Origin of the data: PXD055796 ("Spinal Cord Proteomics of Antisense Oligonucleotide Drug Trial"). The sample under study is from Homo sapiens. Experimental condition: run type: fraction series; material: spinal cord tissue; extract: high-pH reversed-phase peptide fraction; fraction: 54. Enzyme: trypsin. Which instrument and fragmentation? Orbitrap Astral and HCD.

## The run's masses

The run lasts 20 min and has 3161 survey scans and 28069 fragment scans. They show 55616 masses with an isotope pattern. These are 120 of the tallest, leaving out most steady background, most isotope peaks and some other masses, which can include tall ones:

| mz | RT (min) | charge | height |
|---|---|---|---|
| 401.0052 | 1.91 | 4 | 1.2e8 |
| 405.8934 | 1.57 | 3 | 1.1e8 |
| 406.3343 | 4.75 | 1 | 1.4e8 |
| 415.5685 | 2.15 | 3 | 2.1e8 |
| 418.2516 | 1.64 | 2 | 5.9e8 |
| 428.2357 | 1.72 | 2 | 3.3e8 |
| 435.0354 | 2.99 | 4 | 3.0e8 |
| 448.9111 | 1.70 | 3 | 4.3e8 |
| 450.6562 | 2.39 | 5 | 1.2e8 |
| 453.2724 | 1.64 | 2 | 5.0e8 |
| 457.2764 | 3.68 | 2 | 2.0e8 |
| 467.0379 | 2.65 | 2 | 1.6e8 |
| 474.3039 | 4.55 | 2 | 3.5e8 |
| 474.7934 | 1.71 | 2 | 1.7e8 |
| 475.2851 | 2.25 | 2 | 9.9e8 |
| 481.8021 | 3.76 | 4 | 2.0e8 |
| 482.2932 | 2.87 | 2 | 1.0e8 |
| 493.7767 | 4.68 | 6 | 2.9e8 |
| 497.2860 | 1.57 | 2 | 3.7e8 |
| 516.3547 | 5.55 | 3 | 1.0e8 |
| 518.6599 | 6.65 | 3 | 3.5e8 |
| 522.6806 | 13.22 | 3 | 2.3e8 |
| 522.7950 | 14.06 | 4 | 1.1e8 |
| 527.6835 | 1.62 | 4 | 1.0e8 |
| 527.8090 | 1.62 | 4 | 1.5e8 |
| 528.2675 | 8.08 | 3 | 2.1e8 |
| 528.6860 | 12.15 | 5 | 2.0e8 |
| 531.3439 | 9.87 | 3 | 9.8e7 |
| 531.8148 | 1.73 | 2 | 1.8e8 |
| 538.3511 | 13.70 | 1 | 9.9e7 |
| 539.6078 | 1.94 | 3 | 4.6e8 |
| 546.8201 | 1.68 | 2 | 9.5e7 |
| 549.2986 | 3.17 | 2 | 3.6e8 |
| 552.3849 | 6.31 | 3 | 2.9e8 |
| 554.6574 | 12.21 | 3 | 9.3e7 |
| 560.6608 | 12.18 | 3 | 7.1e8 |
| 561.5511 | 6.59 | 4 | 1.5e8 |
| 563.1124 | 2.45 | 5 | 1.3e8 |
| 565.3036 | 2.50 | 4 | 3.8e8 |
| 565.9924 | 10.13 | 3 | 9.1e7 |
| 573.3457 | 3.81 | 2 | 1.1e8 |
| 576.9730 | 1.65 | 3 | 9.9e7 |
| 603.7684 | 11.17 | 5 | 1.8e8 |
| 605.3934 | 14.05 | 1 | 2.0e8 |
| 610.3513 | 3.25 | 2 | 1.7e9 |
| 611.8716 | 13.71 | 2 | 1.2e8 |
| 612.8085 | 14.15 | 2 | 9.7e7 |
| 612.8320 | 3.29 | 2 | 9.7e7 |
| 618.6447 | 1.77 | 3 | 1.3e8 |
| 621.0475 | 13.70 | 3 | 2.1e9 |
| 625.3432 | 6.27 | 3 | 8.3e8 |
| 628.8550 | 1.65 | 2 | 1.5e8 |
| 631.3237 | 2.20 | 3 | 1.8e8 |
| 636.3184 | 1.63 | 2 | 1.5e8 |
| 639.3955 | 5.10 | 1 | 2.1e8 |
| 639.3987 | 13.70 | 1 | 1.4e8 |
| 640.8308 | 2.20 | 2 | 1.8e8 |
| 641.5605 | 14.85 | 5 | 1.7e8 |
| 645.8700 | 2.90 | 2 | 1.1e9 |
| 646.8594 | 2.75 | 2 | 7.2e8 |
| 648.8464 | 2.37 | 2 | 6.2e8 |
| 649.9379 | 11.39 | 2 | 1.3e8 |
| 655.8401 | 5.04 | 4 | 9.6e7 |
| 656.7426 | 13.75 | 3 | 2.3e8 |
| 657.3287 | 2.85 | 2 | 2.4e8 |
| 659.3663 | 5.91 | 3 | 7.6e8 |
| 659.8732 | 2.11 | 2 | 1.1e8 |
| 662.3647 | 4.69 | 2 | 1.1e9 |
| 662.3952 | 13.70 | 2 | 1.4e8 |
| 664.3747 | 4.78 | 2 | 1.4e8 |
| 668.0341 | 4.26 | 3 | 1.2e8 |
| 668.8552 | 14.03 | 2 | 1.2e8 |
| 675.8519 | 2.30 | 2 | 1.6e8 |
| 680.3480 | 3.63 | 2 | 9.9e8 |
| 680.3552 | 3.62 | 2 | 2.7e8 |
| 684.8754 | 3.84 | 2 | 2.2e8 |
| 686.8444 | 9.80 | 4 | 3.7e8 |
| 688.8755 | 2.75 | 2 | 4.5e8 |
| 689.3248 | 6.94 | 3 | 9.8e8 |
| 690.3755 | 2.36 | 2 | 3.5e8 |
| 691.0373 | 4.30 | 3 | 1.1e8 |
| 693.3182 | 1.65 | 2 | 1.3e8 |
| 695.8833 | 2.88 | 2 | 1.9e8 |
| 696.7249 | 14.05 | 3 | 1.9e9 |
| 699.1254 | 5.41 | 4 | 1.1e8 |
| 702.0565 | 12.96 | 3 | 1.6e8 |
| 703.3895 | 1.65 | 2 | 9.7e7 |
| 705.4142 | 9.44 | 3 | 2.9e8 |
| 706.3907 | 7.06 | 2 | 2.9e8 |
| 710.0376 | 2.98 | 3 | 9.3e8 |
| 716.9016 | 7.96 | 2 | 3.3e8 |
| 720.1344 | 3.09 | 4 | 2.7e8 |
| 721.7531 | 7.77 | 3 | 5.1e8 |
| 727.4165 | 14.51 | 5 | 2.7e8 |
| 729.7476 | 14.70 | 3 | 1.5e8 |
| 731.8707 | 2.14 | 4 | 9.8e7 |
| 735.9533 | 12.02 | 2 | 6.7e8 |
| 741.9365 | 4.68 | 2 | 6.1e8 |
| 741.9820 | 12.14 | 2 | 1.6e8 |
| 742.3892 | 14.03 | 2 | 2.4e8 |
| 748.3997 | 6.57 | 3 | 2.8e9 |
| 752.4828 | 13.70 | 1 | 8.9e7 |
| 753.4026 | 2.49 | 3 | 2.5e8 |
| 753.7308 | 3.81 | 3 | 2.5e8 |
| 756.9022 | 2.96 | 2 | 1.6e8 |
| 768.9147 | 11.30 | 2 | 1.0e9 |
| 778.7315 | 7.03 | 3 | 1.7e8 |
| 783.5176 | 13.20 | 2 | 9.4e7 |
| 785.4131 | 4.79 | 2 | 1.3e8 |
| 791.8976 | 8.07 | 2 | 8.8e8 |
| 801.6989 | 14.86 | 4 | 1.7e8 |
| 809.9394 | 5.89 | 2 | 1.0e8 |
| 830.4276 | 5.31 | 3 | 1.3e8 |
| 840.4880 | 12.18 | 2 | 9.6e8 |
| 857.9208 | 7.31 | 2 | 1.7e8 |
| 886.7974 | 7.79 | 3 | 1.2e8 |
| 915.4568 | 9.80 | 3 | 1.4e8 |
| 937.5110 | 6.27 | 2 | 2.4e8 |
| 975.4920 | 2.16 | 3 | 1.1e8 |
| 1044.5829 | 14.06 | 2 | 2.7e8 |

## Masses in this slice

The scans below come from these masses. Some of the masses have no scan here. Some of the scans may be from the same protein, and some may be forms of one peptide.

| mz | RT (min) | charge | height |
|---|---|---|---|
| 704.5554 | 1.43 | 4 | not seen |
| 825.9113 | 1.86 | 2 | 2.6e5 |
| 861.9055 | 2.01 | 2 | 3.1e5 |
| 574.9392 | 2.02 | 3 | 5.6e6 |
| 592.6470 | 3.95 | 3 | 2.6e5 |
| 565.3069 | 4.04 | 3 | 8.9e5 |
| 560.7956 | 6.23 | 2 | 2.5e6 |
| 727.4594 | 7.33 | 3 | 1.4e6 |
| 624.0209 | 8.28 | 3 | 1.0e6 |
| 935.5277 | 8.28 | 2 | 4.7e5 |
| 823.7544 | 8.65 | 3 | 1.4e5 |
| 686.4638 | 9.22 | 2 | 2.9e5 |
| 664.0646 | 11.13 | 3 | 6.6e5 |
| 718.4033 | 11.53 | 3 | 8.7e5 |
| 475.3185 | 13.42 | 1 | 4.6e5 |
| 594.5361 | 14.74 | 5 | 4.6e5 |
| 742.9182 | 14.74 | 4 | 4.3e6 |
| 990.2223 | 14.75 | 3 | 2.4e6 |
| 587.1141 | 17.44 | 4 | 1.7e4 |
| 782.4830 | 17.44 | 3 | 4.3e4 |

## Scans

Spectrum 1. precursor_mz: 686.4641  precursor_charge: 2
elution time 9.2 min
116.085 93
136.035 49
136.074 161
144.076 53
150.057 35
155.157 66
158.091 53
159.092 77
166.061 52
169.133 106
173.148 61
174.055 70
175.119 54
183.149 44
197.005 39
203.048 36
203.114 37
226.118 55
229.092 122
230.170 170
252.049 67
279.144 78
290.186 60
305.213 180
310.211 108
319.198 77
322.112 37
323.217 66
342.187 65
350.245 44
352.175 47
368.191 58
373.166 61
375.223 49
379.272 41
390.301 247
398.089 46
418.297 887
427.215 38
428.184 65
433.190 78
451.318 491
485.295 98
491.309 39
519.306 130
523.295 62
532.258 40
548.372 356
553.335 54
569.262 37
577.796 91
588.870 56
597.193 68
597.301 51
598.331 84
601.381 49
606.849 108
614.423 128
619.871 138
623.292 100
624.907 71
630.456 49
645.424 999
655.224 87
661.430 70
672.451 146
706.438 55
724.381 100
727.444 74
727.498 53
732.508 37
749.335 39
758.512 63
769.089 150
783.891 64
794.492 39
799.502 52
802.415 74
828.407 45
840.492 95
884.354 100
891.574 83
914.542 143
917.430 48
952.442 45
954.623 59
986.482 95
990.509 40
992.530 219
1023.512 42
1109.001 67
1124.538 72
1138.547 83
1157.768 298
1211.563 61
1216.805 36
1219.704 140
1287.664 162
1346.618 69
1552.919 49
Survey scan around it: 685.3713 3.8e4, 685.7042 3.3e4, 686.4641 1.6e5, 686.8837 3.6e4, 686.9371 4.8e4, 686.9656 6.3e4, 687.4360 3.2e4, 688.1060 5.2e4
Fragment annotation:
  305.213 cleaved tag
  310.211 int(PVL)
  390.301 a1
  418.297 b1
  451.318 y1
  548.372 y2
  614.423 b3
  645.424 y3
  727.498 b4
  758.512 y4
  954.623 y6
Peptide candidates: {"[TMTpro]-LPVLPPK[TMTpro]": "strong"}
Protein: Mimecan (OGN, P20774)

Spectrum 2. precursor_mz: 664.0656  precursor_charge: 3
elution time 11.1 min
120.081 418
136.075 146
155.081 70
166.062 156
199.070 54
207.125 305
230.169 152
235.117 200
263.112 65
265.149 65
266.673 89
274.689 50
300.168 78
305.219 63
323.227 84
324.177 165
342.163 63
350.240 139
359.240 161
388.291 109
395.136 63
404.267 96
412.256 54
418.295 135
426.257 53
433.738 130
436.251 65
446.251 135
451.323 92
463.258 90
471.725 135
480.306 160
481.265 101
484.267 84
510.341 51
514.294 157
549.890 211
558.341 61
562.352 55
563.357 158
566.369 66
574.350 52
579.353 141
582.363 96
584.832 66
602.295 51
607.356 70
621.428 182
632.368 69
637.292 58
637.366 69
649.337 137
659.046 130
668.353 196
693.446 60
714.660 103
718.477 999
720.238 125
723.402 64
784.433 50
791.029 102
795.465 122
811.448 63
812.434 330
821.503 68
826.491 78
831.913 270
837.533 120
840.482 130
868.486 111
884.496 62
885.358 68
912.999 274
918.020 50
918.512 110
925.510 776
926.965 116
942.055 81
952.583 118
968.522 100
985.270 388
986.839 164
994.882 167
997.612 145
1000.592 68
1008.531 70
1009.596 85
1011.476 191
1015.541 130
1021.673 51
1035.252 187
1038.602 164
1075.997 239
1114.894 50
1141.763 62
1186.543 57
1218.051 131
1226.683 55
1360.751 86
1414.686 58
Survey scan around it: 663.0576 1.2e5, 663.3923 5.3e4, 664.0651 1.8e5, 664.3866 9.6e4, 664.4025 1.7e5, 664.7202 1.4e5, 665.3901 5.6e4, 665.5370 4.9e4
Fragment annotation:
  120.081 imm. F
  395.136 int(SC[Carbamidomethyl]F)
  418.295 b1
  451.323 y1
  621.428 y3
  637.366 a3
  718.477 y4
  784.433 a4
  812.434 b4
  925.510 b5
  952.583 y6
  1038.602 b6
Peptide candidates: {"[TMTpro]-ISC[Carbamidomethyl]FLLPHPGLK[TMTpro]": "very strong"}
Protein: Atlastin-1 (ATL1, Q8WXF7)

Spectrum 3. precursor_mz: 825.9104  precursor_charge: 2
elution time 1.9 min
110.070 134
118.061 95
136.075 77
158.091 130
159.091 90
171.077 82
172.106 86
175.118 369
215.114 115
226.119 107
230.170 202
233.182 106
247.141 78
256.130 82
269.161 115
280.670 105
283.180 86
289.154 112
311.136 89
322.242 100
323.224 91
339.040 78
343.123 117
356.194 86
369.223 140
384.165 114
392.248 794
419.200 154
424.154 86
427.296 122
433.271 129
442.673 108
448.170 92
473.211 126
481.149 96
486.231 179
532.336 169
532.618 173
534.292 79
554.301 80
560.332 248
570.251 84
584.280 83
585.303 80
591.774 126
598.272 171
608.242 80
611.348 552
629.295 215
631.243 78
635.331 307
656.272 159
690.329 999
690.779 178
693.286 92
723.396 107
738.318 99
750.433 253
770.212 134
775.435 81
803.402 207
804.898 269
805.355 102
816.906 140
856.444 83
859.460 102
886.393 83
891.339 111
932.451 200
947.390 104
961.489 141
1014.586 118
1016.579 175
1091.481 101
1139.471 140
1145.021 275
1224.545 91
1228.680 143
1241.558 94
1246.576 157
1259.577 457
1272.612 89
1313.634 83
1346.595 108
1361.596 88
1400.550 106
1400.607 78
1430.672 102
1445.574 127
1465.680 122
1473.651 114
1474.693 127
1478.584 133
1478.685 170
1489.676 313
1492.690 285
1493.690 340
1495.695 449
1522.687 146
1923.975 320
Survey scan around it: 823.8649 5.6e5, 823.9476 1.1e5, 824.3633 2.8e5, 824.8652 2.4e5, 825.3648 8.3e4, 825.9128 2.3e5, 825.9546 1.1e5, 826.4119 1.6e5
Fragment annotation:
  158.091 y1-NH3
  159.091 imm. W
  175.118 y1
  256.130 int(PAS)
  392.248 b1
  532.336 a3
  560.332 b3
  570.251 int(PASQAD)
  690.329 y6
  805.355 y7
  816.906 parent-H2O++
  961.489 b7
  1091.481 y10
  1241.558 y12-H2O
  1259.577 y12
  1272.612 b11-H2O
Peptide candidates: {"[TMTpro]-SPASQADGQSGWR": "very strong"}
Protein: Transcriptional repressor NF-X1 (NFX1, Q12986)

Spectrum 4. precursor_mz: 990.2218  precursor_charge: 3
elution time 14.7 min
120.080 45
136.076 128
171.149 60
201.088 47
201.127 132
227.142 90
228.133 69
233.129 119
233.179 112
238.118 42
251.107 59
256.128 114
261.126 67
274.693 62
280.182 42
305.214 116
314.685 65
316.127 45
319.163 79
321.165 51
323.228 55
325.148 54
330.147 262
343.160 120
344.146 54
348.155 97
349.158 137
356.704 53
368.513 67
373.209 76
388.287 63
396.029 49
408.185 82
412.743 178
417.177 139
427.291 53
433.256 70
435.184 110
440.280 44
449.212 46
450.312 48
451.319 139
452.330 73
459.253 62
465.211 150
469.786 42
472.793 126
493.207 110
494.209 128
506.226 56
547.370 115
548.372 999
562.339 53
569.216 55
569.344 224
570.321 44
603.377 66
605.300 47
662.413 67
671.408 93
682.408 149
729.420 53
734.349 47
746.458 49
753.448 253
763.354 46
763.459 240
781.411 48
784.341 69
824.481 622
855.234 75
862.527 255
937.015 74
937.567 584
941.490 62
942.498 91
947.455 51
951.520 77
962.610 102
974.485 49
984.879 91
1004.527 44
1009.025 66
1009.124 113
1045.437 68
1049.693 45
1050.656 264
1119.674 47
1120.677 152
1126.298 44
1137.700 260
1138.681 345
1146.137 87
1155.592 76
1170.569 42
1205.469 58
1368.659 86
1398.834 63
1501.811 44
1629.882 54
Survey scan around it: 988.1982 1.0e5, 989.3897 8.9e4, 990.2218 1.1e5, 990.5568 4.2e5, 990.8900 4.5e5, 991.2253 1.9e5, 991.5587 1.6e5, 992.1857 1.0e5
Fragment annotation:
  136.076 imm. Y
  274.693 y2++
  305.214 cleaved tag
  330.147 int(SPY-H2O)
  348.155 int(SPY)
  373.209 int(TTAV)
  435.184 int(SPYS)
  440.280 a1
  451.319 y1
  472.793 y6-NH3++
  548.372 y2
  662.413 y3
  682.408 b3
  753.448 b4
  763.459 y4
  824.481 b5
  862.527 y5
  937.567 b6
  1050.656 b7
  1119.674 b8-H2O
  1137.700 b8
  1629.882 b12-H2O
Peptide candidates: {"[TMTpro]-YTIAALLSPYSYSTTAVVTNPK[TMTpro]": "very strong"}
Protein: Transthyretin (TTR, P02766)

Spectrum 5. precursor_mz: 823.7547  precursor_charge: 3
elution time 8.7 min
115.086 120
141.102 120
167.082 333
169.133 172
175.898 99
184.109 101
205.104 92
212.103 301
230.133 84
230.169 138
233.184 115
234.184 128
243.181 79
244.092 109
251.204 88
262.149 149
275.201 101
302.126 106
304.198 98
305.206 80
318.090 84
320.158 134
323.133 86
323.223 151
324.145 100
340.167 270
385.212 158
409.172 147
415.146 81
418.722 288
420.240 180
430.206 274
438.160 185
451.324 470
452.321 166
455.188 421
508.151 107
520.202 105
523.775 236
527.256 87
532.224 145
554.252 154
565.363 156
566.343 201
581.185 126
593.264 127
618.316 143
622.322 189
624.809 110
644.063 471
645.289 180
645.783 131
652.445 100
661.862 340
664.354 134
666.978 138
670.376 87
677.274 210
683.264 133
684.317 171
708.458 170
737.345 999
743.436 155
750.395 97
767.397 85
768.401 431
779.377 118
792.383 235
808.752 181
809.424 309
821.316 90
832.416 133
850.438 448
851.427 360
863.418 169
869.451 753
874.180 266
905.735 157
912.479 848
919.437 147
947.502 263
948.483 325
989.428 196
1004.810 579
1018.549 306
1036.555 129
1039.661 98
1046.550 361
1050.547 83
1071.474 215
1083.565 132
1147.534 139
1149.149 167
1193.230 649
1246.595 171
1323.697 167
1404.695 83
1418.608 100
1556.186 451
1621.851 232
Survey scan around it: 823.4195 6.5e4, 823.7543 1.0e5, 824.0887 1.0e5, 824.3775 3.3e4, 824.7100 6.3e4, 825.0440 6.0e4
Fragment annotation:
  318.090 int(SDD)
  420.240 b1
  451.324 y1
  455.188 int(PNQD)
  554.252 int(PNQDV)
  566.343 y2
  622.322 b3
  664.354 y3-NH3
  737.345 b4
  750.395 y4-H2O
  768.401 y4
  832.416 b5-H2O
  850.438 b5
  851.427 y5-H2O
  869.451 y5
  1018.549 a7
  1046.550 b7
  1083.565 y7
  1404.695 y10-H2O
Peptide candidates: {"[TMTpro]-DMADLPVPNQDVTSDDK[TMTpro] with an M+1 precursor": "very strong"}
Protein: RalBP1-associated Eps domain-containing protein 2 (REPS2, Q8NFH8)

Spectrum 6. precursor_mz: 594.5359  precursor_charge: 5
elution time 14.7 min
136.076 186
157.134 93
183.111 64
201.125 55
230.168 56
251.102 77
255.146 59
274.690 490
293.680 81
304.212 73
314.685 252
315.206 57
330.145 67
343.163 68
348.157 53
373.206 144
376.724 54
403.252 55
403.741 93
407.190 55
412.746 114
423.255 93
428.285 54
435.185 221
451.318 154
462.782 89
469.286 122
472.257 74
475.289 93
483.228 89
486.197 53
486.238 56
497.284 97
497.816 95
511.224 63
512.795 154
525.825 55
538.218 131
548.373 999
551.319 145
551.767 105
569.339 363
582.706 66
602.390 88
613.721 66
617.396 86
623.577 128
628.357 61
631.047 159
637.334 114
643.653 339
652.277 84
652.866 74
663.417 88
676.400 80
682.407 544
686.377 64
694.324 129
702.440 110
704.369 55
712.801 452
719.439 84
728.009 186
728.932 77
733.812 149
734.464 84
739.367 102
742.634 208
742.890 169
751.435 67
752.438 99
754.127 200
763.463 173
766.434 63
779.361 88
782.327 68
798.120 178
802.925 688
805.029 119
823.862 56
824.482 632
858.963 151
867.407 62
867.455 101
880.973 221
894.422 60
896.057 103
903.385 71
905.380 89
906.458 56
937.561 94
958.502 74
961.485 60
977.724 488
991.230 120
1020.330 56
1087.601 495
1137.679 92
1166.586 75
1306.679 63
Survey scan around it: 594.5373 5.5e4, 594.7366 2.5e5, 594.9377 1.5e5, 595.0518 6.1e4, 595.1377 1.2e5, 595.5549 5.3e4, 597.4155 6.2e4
The same neutral mass as scan 4, at another charge and at about the same time. Recurring here: that scan's b3, b5, b6, b8, y1, y2, y2++ and y4.
Fragment annotation:
  136.076 imm. Y
  274.690 y2++
  330.145 int(SPY-H2O)
  348.157 int(SPY)
  373.206 int(TTAV)
  423.255 y5-NH3++
  435.185 int(SPYS)
  451.318 y1
  548.373 y2
  551.319 b2-H2O
  652.866 y10-NH3++
  682.407 b3
  763.463 y4
  824.482 b5
  858.963 y13-H2O++
  937.561 b6
  1137.679 b8
Peptide candidates: {"[TMTpro]-YTIAALLSPYSYSTTAVVTNPK[TMTpro]": "strong"}
Protein: Transthyretin (TTR, P02766)

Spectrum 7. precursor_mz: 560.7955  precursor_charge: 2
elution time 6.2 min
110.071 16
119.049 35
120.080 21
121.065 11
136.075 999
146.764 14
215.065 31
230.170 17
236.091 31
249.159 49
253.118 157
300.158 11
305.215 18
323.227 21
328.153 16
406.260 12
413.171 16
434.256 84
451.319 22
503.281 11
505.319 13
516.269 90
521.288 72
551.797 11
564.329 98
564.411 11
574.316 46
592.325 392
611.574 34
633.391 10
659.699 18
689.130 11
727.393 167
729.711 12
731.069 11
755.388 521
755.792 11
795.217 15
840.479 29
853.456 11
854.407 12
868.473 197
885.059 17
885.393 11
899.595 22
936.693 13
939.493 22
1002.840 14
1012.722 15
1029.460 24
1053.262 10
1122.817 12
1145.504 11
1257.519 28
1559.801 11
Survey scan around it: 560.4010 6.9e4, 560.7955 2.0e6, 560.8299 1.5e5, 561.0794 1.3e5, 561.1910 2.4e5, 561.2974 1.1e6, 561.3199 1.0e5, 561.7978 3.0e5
Fragment annotation:
  136.075 imm. Y
  253.118 y2
  305.215 cleaved tag
  406.260 a1
  434.256 b1
  503.281 b2-H2O
  521.288 b2
  564.329 a3
  574.316 b3-H2O
  592.325 b3
  727.393 a4
  755.388 b4
  840.479 a5
  868.473 b5
Peptide candidates: {"[TMTpro]-ESAYLYA": "strong"}
Protein: Mimecan (OGN, P20774)

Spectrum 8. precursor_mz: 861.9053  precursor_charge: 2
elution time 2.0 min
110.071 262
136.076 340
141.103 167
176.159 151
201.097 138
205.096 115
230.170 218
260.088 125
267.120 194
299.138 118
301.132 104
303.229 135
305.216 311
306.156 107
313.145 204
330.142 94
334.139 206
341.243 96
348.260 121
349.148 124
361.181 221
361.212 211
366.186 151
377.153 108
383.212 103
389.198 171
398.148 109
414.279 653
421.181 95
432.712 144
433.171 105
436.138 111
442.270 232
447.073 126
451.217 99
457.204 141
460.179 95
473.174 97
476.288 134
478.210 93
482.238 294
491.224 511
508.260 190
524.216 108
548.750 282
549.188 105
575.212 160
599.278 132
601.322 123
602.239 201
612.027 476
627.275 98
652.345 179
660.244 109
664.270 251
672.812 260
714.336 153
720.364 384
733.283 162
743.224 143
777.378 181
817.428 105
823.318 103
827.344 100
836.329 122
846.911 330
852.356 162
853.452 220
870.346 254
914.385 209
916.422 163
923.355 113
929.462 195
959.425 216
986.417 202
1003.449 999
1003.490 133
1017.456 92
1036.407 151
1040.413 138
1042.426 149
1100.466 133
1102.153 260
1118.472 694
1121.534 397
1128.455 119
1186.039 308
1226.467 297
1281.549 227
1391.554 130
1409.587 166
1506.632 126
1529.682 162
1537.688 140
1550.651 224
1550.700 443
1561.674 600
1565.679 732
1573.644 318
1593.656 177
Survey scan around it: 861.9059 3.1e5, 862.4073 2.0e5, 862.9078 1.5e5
Fragment annotation:
  110.071 imm. H
  136.076 imm. Y
  260.088 int(DGS)
  305.216 cleaved tag
  334.139 int(FGE)
  361.181 y3
  414.279 a1
  442.270 b1
  491.224 y4-NH3
  508.260 y4
  548.750 b7-H2O++
  599.278 b8-H2O++
  672.812 b9-H2O++
  720.364 b3
  777.378 b4
  986.417 y9-NH3
  1003.449 y9
  1100.466 y10-H2O
  1118.472 y10
  1281.549 y11
Peptide candidates: {"[TMTpro]-HYDGSYSTFGER": "very strong"}
Protein: Alpha-2-macroglobulin (A2M, P01023)

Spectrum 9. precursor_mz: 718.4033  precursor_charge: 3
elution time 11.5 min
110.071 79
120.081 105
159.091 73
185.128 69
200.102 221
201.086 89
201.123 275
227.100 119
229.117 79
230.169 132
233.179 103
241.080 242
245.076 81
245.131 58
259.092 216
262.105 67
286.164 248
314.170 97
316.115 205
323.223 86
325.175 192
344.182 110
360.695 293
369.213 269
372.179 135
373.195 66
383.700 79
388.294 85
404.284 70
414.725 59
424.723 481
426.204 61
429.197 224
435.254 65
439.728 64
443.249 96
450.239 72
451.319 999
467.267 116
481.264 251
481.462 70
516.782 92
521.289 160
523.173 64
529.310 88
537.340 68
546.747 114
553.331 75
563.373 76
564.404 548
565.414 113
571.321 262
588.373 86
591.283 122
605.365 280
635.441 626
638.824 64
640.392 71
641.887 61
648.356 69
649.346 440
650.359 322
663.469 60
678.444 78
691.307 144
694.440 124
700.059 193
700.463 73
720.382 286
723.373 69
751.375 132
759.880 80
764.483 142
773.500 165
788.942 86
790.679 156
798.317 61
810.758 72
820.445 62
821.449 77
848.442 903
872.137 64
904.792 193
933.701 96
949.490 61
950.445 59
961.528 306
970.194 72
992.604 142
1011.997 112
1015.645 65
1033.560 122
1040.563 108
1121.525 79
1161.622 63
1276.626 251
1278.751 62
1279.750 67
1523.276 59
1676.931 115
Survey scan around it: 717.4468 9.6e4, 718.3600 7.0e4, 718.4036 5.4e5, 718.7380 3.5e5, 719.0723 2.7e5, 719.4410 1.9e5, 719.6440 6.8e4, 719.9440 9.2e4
Fragment annotation:
  314.170 int(LAE)
  316.115 int(AED)
  429.197 int(LAED)
  451.319 y1
  521.289 b2
  564.404 y2
  635.441 y3
  649.346 b3
  720.382 b4
  764.483 y4
  820.445 a5
  848.442 b5
  961.528 b6
  992.604 y6
  1276.626 b9
Peptide candidates: {"[TMTpro]-DTQAQLAEDIEALK[TMTpro]": "very strong"}
Protein: Transmembrane and coiled-coil domain protein 3 (TMCC3, Q9ULS5)

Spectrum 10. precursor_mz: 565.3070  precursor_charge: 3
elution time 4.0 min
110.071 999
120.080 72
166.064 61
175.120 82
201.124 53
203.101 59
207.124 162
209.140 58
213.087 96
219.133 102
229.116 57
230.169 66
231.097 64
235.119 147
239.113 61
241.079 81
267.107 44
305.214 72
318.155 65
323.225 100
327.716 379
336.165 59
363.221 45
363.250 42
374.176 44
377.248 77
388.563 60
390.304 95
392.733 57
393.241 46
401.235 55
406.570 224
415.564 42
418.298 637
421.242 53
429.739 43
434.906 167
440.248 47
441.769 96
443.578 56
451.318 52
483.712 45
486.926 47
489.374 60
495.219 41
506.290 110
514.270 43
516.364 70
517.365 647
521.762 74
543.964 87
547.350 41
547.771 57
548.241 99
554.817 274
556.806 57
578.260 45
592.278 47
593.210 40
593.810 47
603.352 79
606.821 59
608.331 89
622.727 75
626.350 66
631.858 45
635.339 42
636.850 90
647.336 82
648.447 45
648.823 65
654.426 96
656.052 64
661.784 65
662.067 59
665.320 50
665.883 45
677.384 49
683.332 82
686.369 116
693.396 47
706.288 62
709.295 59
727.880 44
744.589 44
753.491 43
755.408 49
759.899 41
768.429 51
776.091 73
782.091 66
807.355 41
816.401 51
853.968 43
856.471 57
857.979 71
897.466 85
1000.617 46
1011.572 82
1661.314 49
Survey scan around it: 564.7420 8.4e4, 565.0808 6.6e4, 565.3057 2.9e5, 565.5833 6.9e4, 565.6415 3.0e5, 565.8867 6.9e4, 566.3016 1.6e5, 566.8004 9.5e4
Fragment annotation:
  110.071 imm. H
  201.124 y2-H2O
  203.101 int(TE-CO)
  207.124 int(PH-CO)
  213.087 int(TE-H2O)
  219.133 y2
  229.116 int(VE)
  231.097 int(TE)
  235.119 int(PH)
  239.113 int(HT)
  305.214 cleaved tag
  318.155 int(PHT-H2O)
  327.716 b3++
  336.165 int(PHT)
  377.248 b4++
  390.304 a1
  418.298 b1
  441.769 b5++
  489.374 a2
  495.219 int(HVEE)
  506.290 b6++
  517.365 b2
  554.817 b7++
  654.426 b3
  665.320 y6-H2O
  683.332 y6
  753.491 b4
  1011.572 b6
Peptide candidates: {"[TMTpro]-LVHVEEPHTETV": "very strong"}
Protein: Alpha-2-macroglobulin (A2M, P01023)

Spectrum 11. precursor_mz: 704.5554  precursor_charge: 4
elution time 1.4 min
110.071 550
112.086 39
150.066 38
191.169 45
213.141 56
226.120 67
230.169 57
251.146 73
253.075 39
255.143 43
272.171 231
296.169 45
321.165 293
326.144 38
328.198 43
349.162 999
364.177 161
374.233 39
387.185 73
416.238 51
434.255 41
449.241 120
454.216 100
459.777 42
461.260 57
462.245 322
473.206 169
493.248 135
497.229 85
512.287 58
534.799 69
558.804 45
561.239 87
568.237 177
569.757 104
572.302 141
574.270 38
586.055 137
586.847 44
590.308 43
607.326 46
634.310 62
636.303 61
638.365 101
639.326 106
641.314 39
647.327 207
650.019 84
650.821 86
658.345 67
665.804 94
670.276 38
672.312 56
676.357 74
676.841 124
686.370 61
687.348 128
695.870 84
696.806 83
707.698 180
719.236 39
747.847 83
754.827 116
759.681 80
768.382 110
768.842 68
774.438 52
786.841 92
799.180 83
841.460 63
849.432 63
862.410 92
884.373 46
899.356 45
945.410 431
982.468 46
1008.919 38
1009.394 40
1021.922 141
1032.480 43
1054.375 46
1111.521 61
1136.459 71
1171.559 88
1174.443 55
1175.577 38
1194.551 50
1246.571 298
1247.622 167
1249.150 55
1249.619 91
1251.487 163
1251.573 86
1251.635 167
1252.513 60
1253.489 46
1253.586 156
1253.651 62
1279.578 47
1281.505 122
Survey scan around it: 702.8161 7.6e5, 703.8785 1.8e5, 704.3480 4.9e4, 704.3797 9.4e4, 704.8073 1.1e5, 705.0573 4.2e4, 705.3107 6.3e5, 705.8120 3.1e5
Fragment annotation:
  110.071 imm. H
  112.086 imm. R-NH3
  255.143 y2-NH3
  272.171 y2
  387.185 b4++
  473.206 y7++
  561.239 b7++
  636.303 b3
  665.804 b9-H2O++
  754.827 b10++
  945.410 y7
  1021.922 y16++
Peptide candidates: {"[TMTpro]-C[Carbamidomethyl]GNHTC[Carbamidomethyl]SQVC[Carbamidomethyl]HPQPC[Carbamidomethyl]QQC[Carbamidomethyl]PR": "strong"}
Protein: Transcriptional repressor NF-X1 (NFX1, Q12986)

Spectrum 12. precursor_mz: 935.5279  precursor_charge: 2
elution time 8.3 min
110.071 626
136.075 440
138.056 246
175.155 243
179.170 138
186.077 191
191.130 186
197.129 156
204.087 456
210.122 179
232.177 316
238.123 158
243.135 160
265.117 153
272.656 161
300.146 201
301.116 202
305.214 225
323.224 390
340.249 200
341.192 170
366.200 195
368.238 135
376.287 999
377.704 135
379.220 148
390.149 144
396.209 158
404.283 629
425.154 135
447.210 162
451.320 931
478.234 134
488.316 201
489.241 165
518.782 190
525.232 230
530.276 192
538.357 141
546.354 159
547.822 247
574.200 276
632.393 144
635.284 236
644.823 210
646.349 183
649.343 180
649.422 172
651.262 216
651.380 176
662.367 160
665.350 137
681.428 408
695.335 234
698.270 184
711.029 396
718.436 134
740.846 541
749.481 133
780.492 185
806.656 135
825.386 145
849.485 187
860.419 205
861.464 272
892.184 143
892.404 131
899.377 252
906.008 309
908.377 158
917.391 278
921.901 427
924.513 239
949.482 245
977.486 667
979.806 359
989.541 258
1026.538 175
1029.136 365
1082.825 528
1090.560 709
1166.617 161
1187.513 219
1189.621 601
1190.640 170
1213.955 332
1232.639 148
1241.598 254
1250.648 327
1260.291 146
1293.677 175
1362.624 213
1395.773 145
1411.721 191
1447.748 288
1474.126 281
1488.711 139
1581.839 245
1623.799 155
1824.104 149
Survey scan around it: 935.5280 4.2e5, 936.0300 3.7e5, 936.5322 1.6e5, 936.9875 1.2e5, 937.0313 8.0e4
Fragment annotation:
  305.214 cleaved tag
  376.287 a1
  404.283 b1
  451.320 y1
  662.367 b3
  681.428 y3
  780.492 y4
  949.482 a6
  977.486 b6
  1090.560 b7
  1189.621 b8
Peptide candidates: {"[TMTpro]-VEEEGEIVMVK[TMTpro]": "very strong"}
Protein: Rap guanine nucleotide exchange factor 2 (RAPGEF2, Q9Y4G8)

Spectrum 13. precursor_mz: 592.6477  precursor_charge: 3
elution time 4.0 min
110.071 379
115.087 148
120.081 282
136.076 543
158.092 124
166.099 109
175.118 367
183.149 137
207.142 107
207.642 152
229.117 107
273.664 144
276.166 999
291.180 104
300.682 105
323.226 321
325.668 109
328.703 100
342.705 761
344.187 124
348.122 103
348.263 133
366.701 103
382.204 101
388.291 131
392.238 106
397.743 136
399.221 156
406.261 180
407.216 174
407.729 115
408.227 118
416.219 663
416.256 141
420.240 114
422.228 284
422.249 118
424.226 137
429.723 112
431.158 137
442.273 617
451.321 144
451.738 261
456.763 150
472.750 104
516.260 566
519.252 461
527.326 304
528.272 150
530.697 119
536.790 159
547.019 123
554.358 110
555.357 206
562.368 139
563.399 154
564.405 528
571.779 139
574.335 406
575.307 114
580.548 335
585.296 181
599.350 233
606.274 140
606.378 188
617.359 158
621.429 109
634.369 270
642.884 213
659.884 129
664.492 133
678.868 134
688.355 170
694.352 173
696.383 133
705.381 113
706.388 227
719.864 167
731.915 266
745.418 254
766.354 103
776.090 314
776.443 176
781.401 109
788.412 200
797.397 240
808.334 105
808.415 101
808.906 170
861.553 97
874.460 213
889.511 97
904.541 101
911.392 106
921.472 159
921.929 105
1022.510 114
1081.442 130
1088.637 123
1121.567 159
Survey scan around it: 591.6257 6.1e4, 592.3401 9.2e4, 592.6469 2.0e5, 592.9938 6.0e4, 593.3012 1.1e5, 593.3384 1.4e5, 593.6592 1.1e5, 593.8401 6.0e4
Fragment annotation:
  110.071 imm. H
  158.092 y1-NH3
  175.118 y1
  276.166 y2
  342.705 b3++
  348.122 int(EM[Oxidation]A)
  407.216 b4-H2O++
  416.219 b4++
  442.273 b1
  451.738 b5++
  516.260 b6++
  519.252 y5
  555.357 b2
  745.418 y7
  874.460 y8
Peptide candidates: {"[TMTpro]-HLEM[Oxidation]AEILGADTR": "very strong"}
Protein: Hydroxyacid-oxoacid transhydrogenase, mitochondrial (ADHFE1, Q8IWW8)

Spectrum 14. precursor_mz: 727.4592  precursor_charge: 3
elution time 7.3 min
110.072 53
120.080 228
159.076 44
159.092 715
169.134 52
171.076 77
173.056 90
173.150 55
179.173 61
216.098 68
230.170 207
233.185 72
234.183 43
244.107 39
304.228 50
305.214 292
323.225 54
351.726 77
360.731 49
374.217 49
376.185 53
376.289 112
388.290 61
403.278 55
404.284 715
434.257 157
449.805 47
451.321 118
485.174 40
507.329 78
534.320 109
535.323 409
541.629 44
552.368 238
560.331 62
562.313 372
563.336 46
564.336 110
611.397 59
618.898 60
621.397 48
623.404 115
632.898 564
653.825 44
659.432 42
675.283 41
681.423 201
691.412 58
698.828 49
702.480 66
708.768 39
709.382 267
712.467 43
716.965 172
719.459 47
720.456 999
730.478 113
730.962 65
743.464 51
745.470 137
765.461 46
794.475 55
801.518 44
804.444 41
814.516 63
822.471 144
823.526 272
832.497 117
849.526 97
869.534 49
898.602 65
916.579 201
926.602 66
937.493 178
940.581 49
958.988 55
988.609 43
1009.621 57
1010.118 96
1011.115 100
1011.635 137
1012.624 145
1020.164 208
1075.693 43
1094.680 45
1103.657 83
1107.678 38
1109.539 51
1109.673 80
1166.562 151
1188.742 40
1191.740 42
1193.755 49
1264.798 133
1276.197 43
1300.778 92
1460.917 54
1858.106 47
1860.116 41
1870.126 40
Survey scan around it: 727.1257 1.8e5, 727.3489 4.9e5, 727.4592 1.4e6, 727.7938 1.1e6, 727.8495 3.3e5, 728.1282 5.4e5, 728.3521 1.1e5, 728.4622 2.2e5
Fragment annotation:
  305.214 cleaved tag
  351.726 y4-H2O++
  360.731 y4++
  376.289 a1
  404.284 b1
  451.321 y1
  507.329 a2
  535.323 b2
  552.368 y2
  623.404 y3
  632.898 b6++
  681.423 b7++
  720.456 y4
  730.478 int(PLSK[TMTpro])
  730.962 b8++
  745.470 b4
  801.518 y5-H2O
  814.516 y10-H2O++
  823.526 y10++
  832.497 b5
  916.579 y6
  926.602 int(PLSK[TMTpro]PV)
  1264.798 b6
  1460.917 b8
Peptide candidates: {"[TMTpro]-VMPLSK[TMTpro]PVPATK[TMTpro]": "very strong"}
Protein: Kinesin-like protein KIF1A (KIF1A, Q12756)

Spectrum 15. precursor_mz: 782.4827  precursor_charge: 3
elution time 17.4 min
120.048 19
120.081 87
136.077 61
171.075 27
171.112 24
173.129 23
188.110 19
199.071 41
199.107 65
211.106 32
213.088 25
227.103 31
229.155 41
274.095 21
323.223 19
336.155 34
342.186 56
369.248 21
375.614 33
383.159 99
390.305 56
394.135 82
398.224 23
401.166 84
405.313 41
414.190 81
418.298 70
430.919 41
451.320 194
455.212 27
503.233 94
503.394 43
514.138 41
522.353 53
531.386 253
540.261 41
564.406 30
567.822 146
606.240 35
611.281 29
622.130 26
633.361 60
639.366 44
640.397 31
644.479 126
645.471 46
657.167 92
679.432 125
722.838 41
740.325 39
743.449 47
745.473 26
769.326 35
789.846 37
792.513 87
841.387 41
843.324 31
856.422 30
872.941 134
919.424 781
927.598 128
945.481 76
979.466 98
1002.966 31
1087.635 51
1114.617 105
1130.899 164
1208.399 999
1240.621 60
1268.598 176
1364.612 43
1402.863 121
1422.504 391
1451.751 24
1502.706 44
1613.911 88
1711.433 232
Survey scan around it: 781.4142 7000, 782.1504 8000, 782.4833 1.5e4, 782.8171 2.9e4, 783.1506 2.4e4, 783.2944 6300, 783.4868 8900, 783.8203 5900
Fragment annotation:
  390.305 a1
  418.298 b1
  451.320 y1
  503.394 a2
  531.386 b2
  564.406 y2
  679.432 y3
  792.513 y4
  927.598 b5
  1087.635 y7-H2O
Peptide candidates: {"[TMTpro]-ILIPWLLSPESLDIK[TMTpro]": "strong"}
Protein: Atlastin-1 (ATL1, Q8WXF7)

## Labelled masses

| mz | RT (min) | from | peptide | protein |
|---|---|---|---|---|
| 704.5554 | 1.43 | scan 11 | [TMTpro]-C[Carbamidomethyl]GNHTC[Carbamidomethyl]SQVC[Carbamidomethyl]HPQPC[Carbamidomethyl]QQC[Carbamidomethyl]PR | NFX1 |
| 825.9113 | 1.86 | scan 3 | [TMTpro]-SPASQADGQSGWR | NFX1 |
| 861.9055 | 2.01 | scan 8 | [TMTpro]-HYDGSYSTFGER | A2M |
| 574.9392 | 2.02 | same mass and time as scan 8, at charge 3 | [TMTpro]-HYDGSYSTFGER | A2M |
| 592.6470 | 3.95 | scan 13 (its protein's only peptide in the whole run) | [TMTpro]-HLEM[Oxidation]AEILGADTR | ADHFE1 (rests on one peptide) |
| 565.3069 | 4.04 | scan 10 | [TMTpro]-LVHVEEPHTETV | A2M |
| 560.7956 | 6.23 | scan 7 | [TMTpro]-ESAYLYA | OGN |
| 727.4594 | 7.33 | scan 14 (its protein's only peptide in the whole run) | [TMTpro]-VMPLSK[TMTpro]PVPATK[TMTpro] | KIF1A (rests on one peptide) |
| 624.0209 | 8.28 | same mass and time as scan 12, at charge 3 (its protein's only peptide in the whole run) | [TMTpro]-VEEEGEIVMVK[TMTpro] | RAPGEF2 (rests on one peptide) |
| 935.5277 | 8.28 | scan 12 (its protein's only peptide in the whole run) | [TMTpro]-VEEEGEIVMVK[TMTpro] | RAPGEF2 (rests on one peptide) |
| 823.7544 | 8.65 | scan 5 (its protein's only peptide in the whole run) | [TMTpro]-DMADLPVPNQDVTSDDK[TMTpro] with an M+1 precursor | REPS2 (rests on one peptide) |
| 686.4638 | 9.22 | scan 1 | [TMTpro]-LPVLPPK[TMTpro] | OGN |
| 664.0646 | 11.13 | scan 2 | [TMTpro]-ISC[Carbamidomethyl]FLLPHPGLK[TMTpro] | ATL1 |
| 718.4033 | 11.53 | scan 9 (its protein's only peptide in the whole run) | [TMTpro]-DTQAQLAEDIEALK[TMTpro] | TMCC3 (rests on one peptide) |
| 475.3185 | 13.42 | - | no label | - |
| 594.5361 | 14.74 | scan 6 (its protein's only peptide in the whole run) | [TMTpro]-YTIAALLSPYSYSTTAVVTNPK[TMTpro] | TTR (rests on one peptide) |
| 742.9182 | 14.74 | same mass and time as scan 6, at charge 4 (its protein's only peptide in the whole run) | [TMTpro]-YTIAALLSPYSYSTTAVVTNPK[TMTpro] | TTR (rests on one peptide) |
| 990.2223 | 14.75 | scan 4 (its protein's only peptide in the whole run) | [TMTpro]-YTIAALLSPYSYSTTAVVTNPK[TMTpro] | TTR (rests on one peptide) |
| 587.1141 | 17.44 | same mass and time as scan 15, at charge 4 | [TMTpro]-ILIPWLLSPESLDIK[TMTpro] | ATL1 |
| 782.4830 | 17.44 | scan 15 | [TMTpro]-ILIPWLLSPESLDIK[TMTpro] | ATL1 |

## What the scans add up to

- Scans 1 and 7: 2 peptides of Mimecan (OGN, P20774). These scans cover residues 120-126 and 182-188 of its 298 residues.
- Scans 2 and 15: 2 peptides of Atlastin-1 (ATL1, Q8WXF7). These scans cover residues 264-275 and 299-313 of its 558 residues.
- Scans 3 and 11: 2 peptides of Transcriptional repressor NF-X1 (NFX1, Q12986). These scans cover residues 392-404 and 567-586 of its 1120 residues.
- Scans 8 and 10: 2 peptides of Alpha-2-macroglobulin (A2M, P01023). These scans cover residues 720-731 and 1020-1031 of its 1474 residues.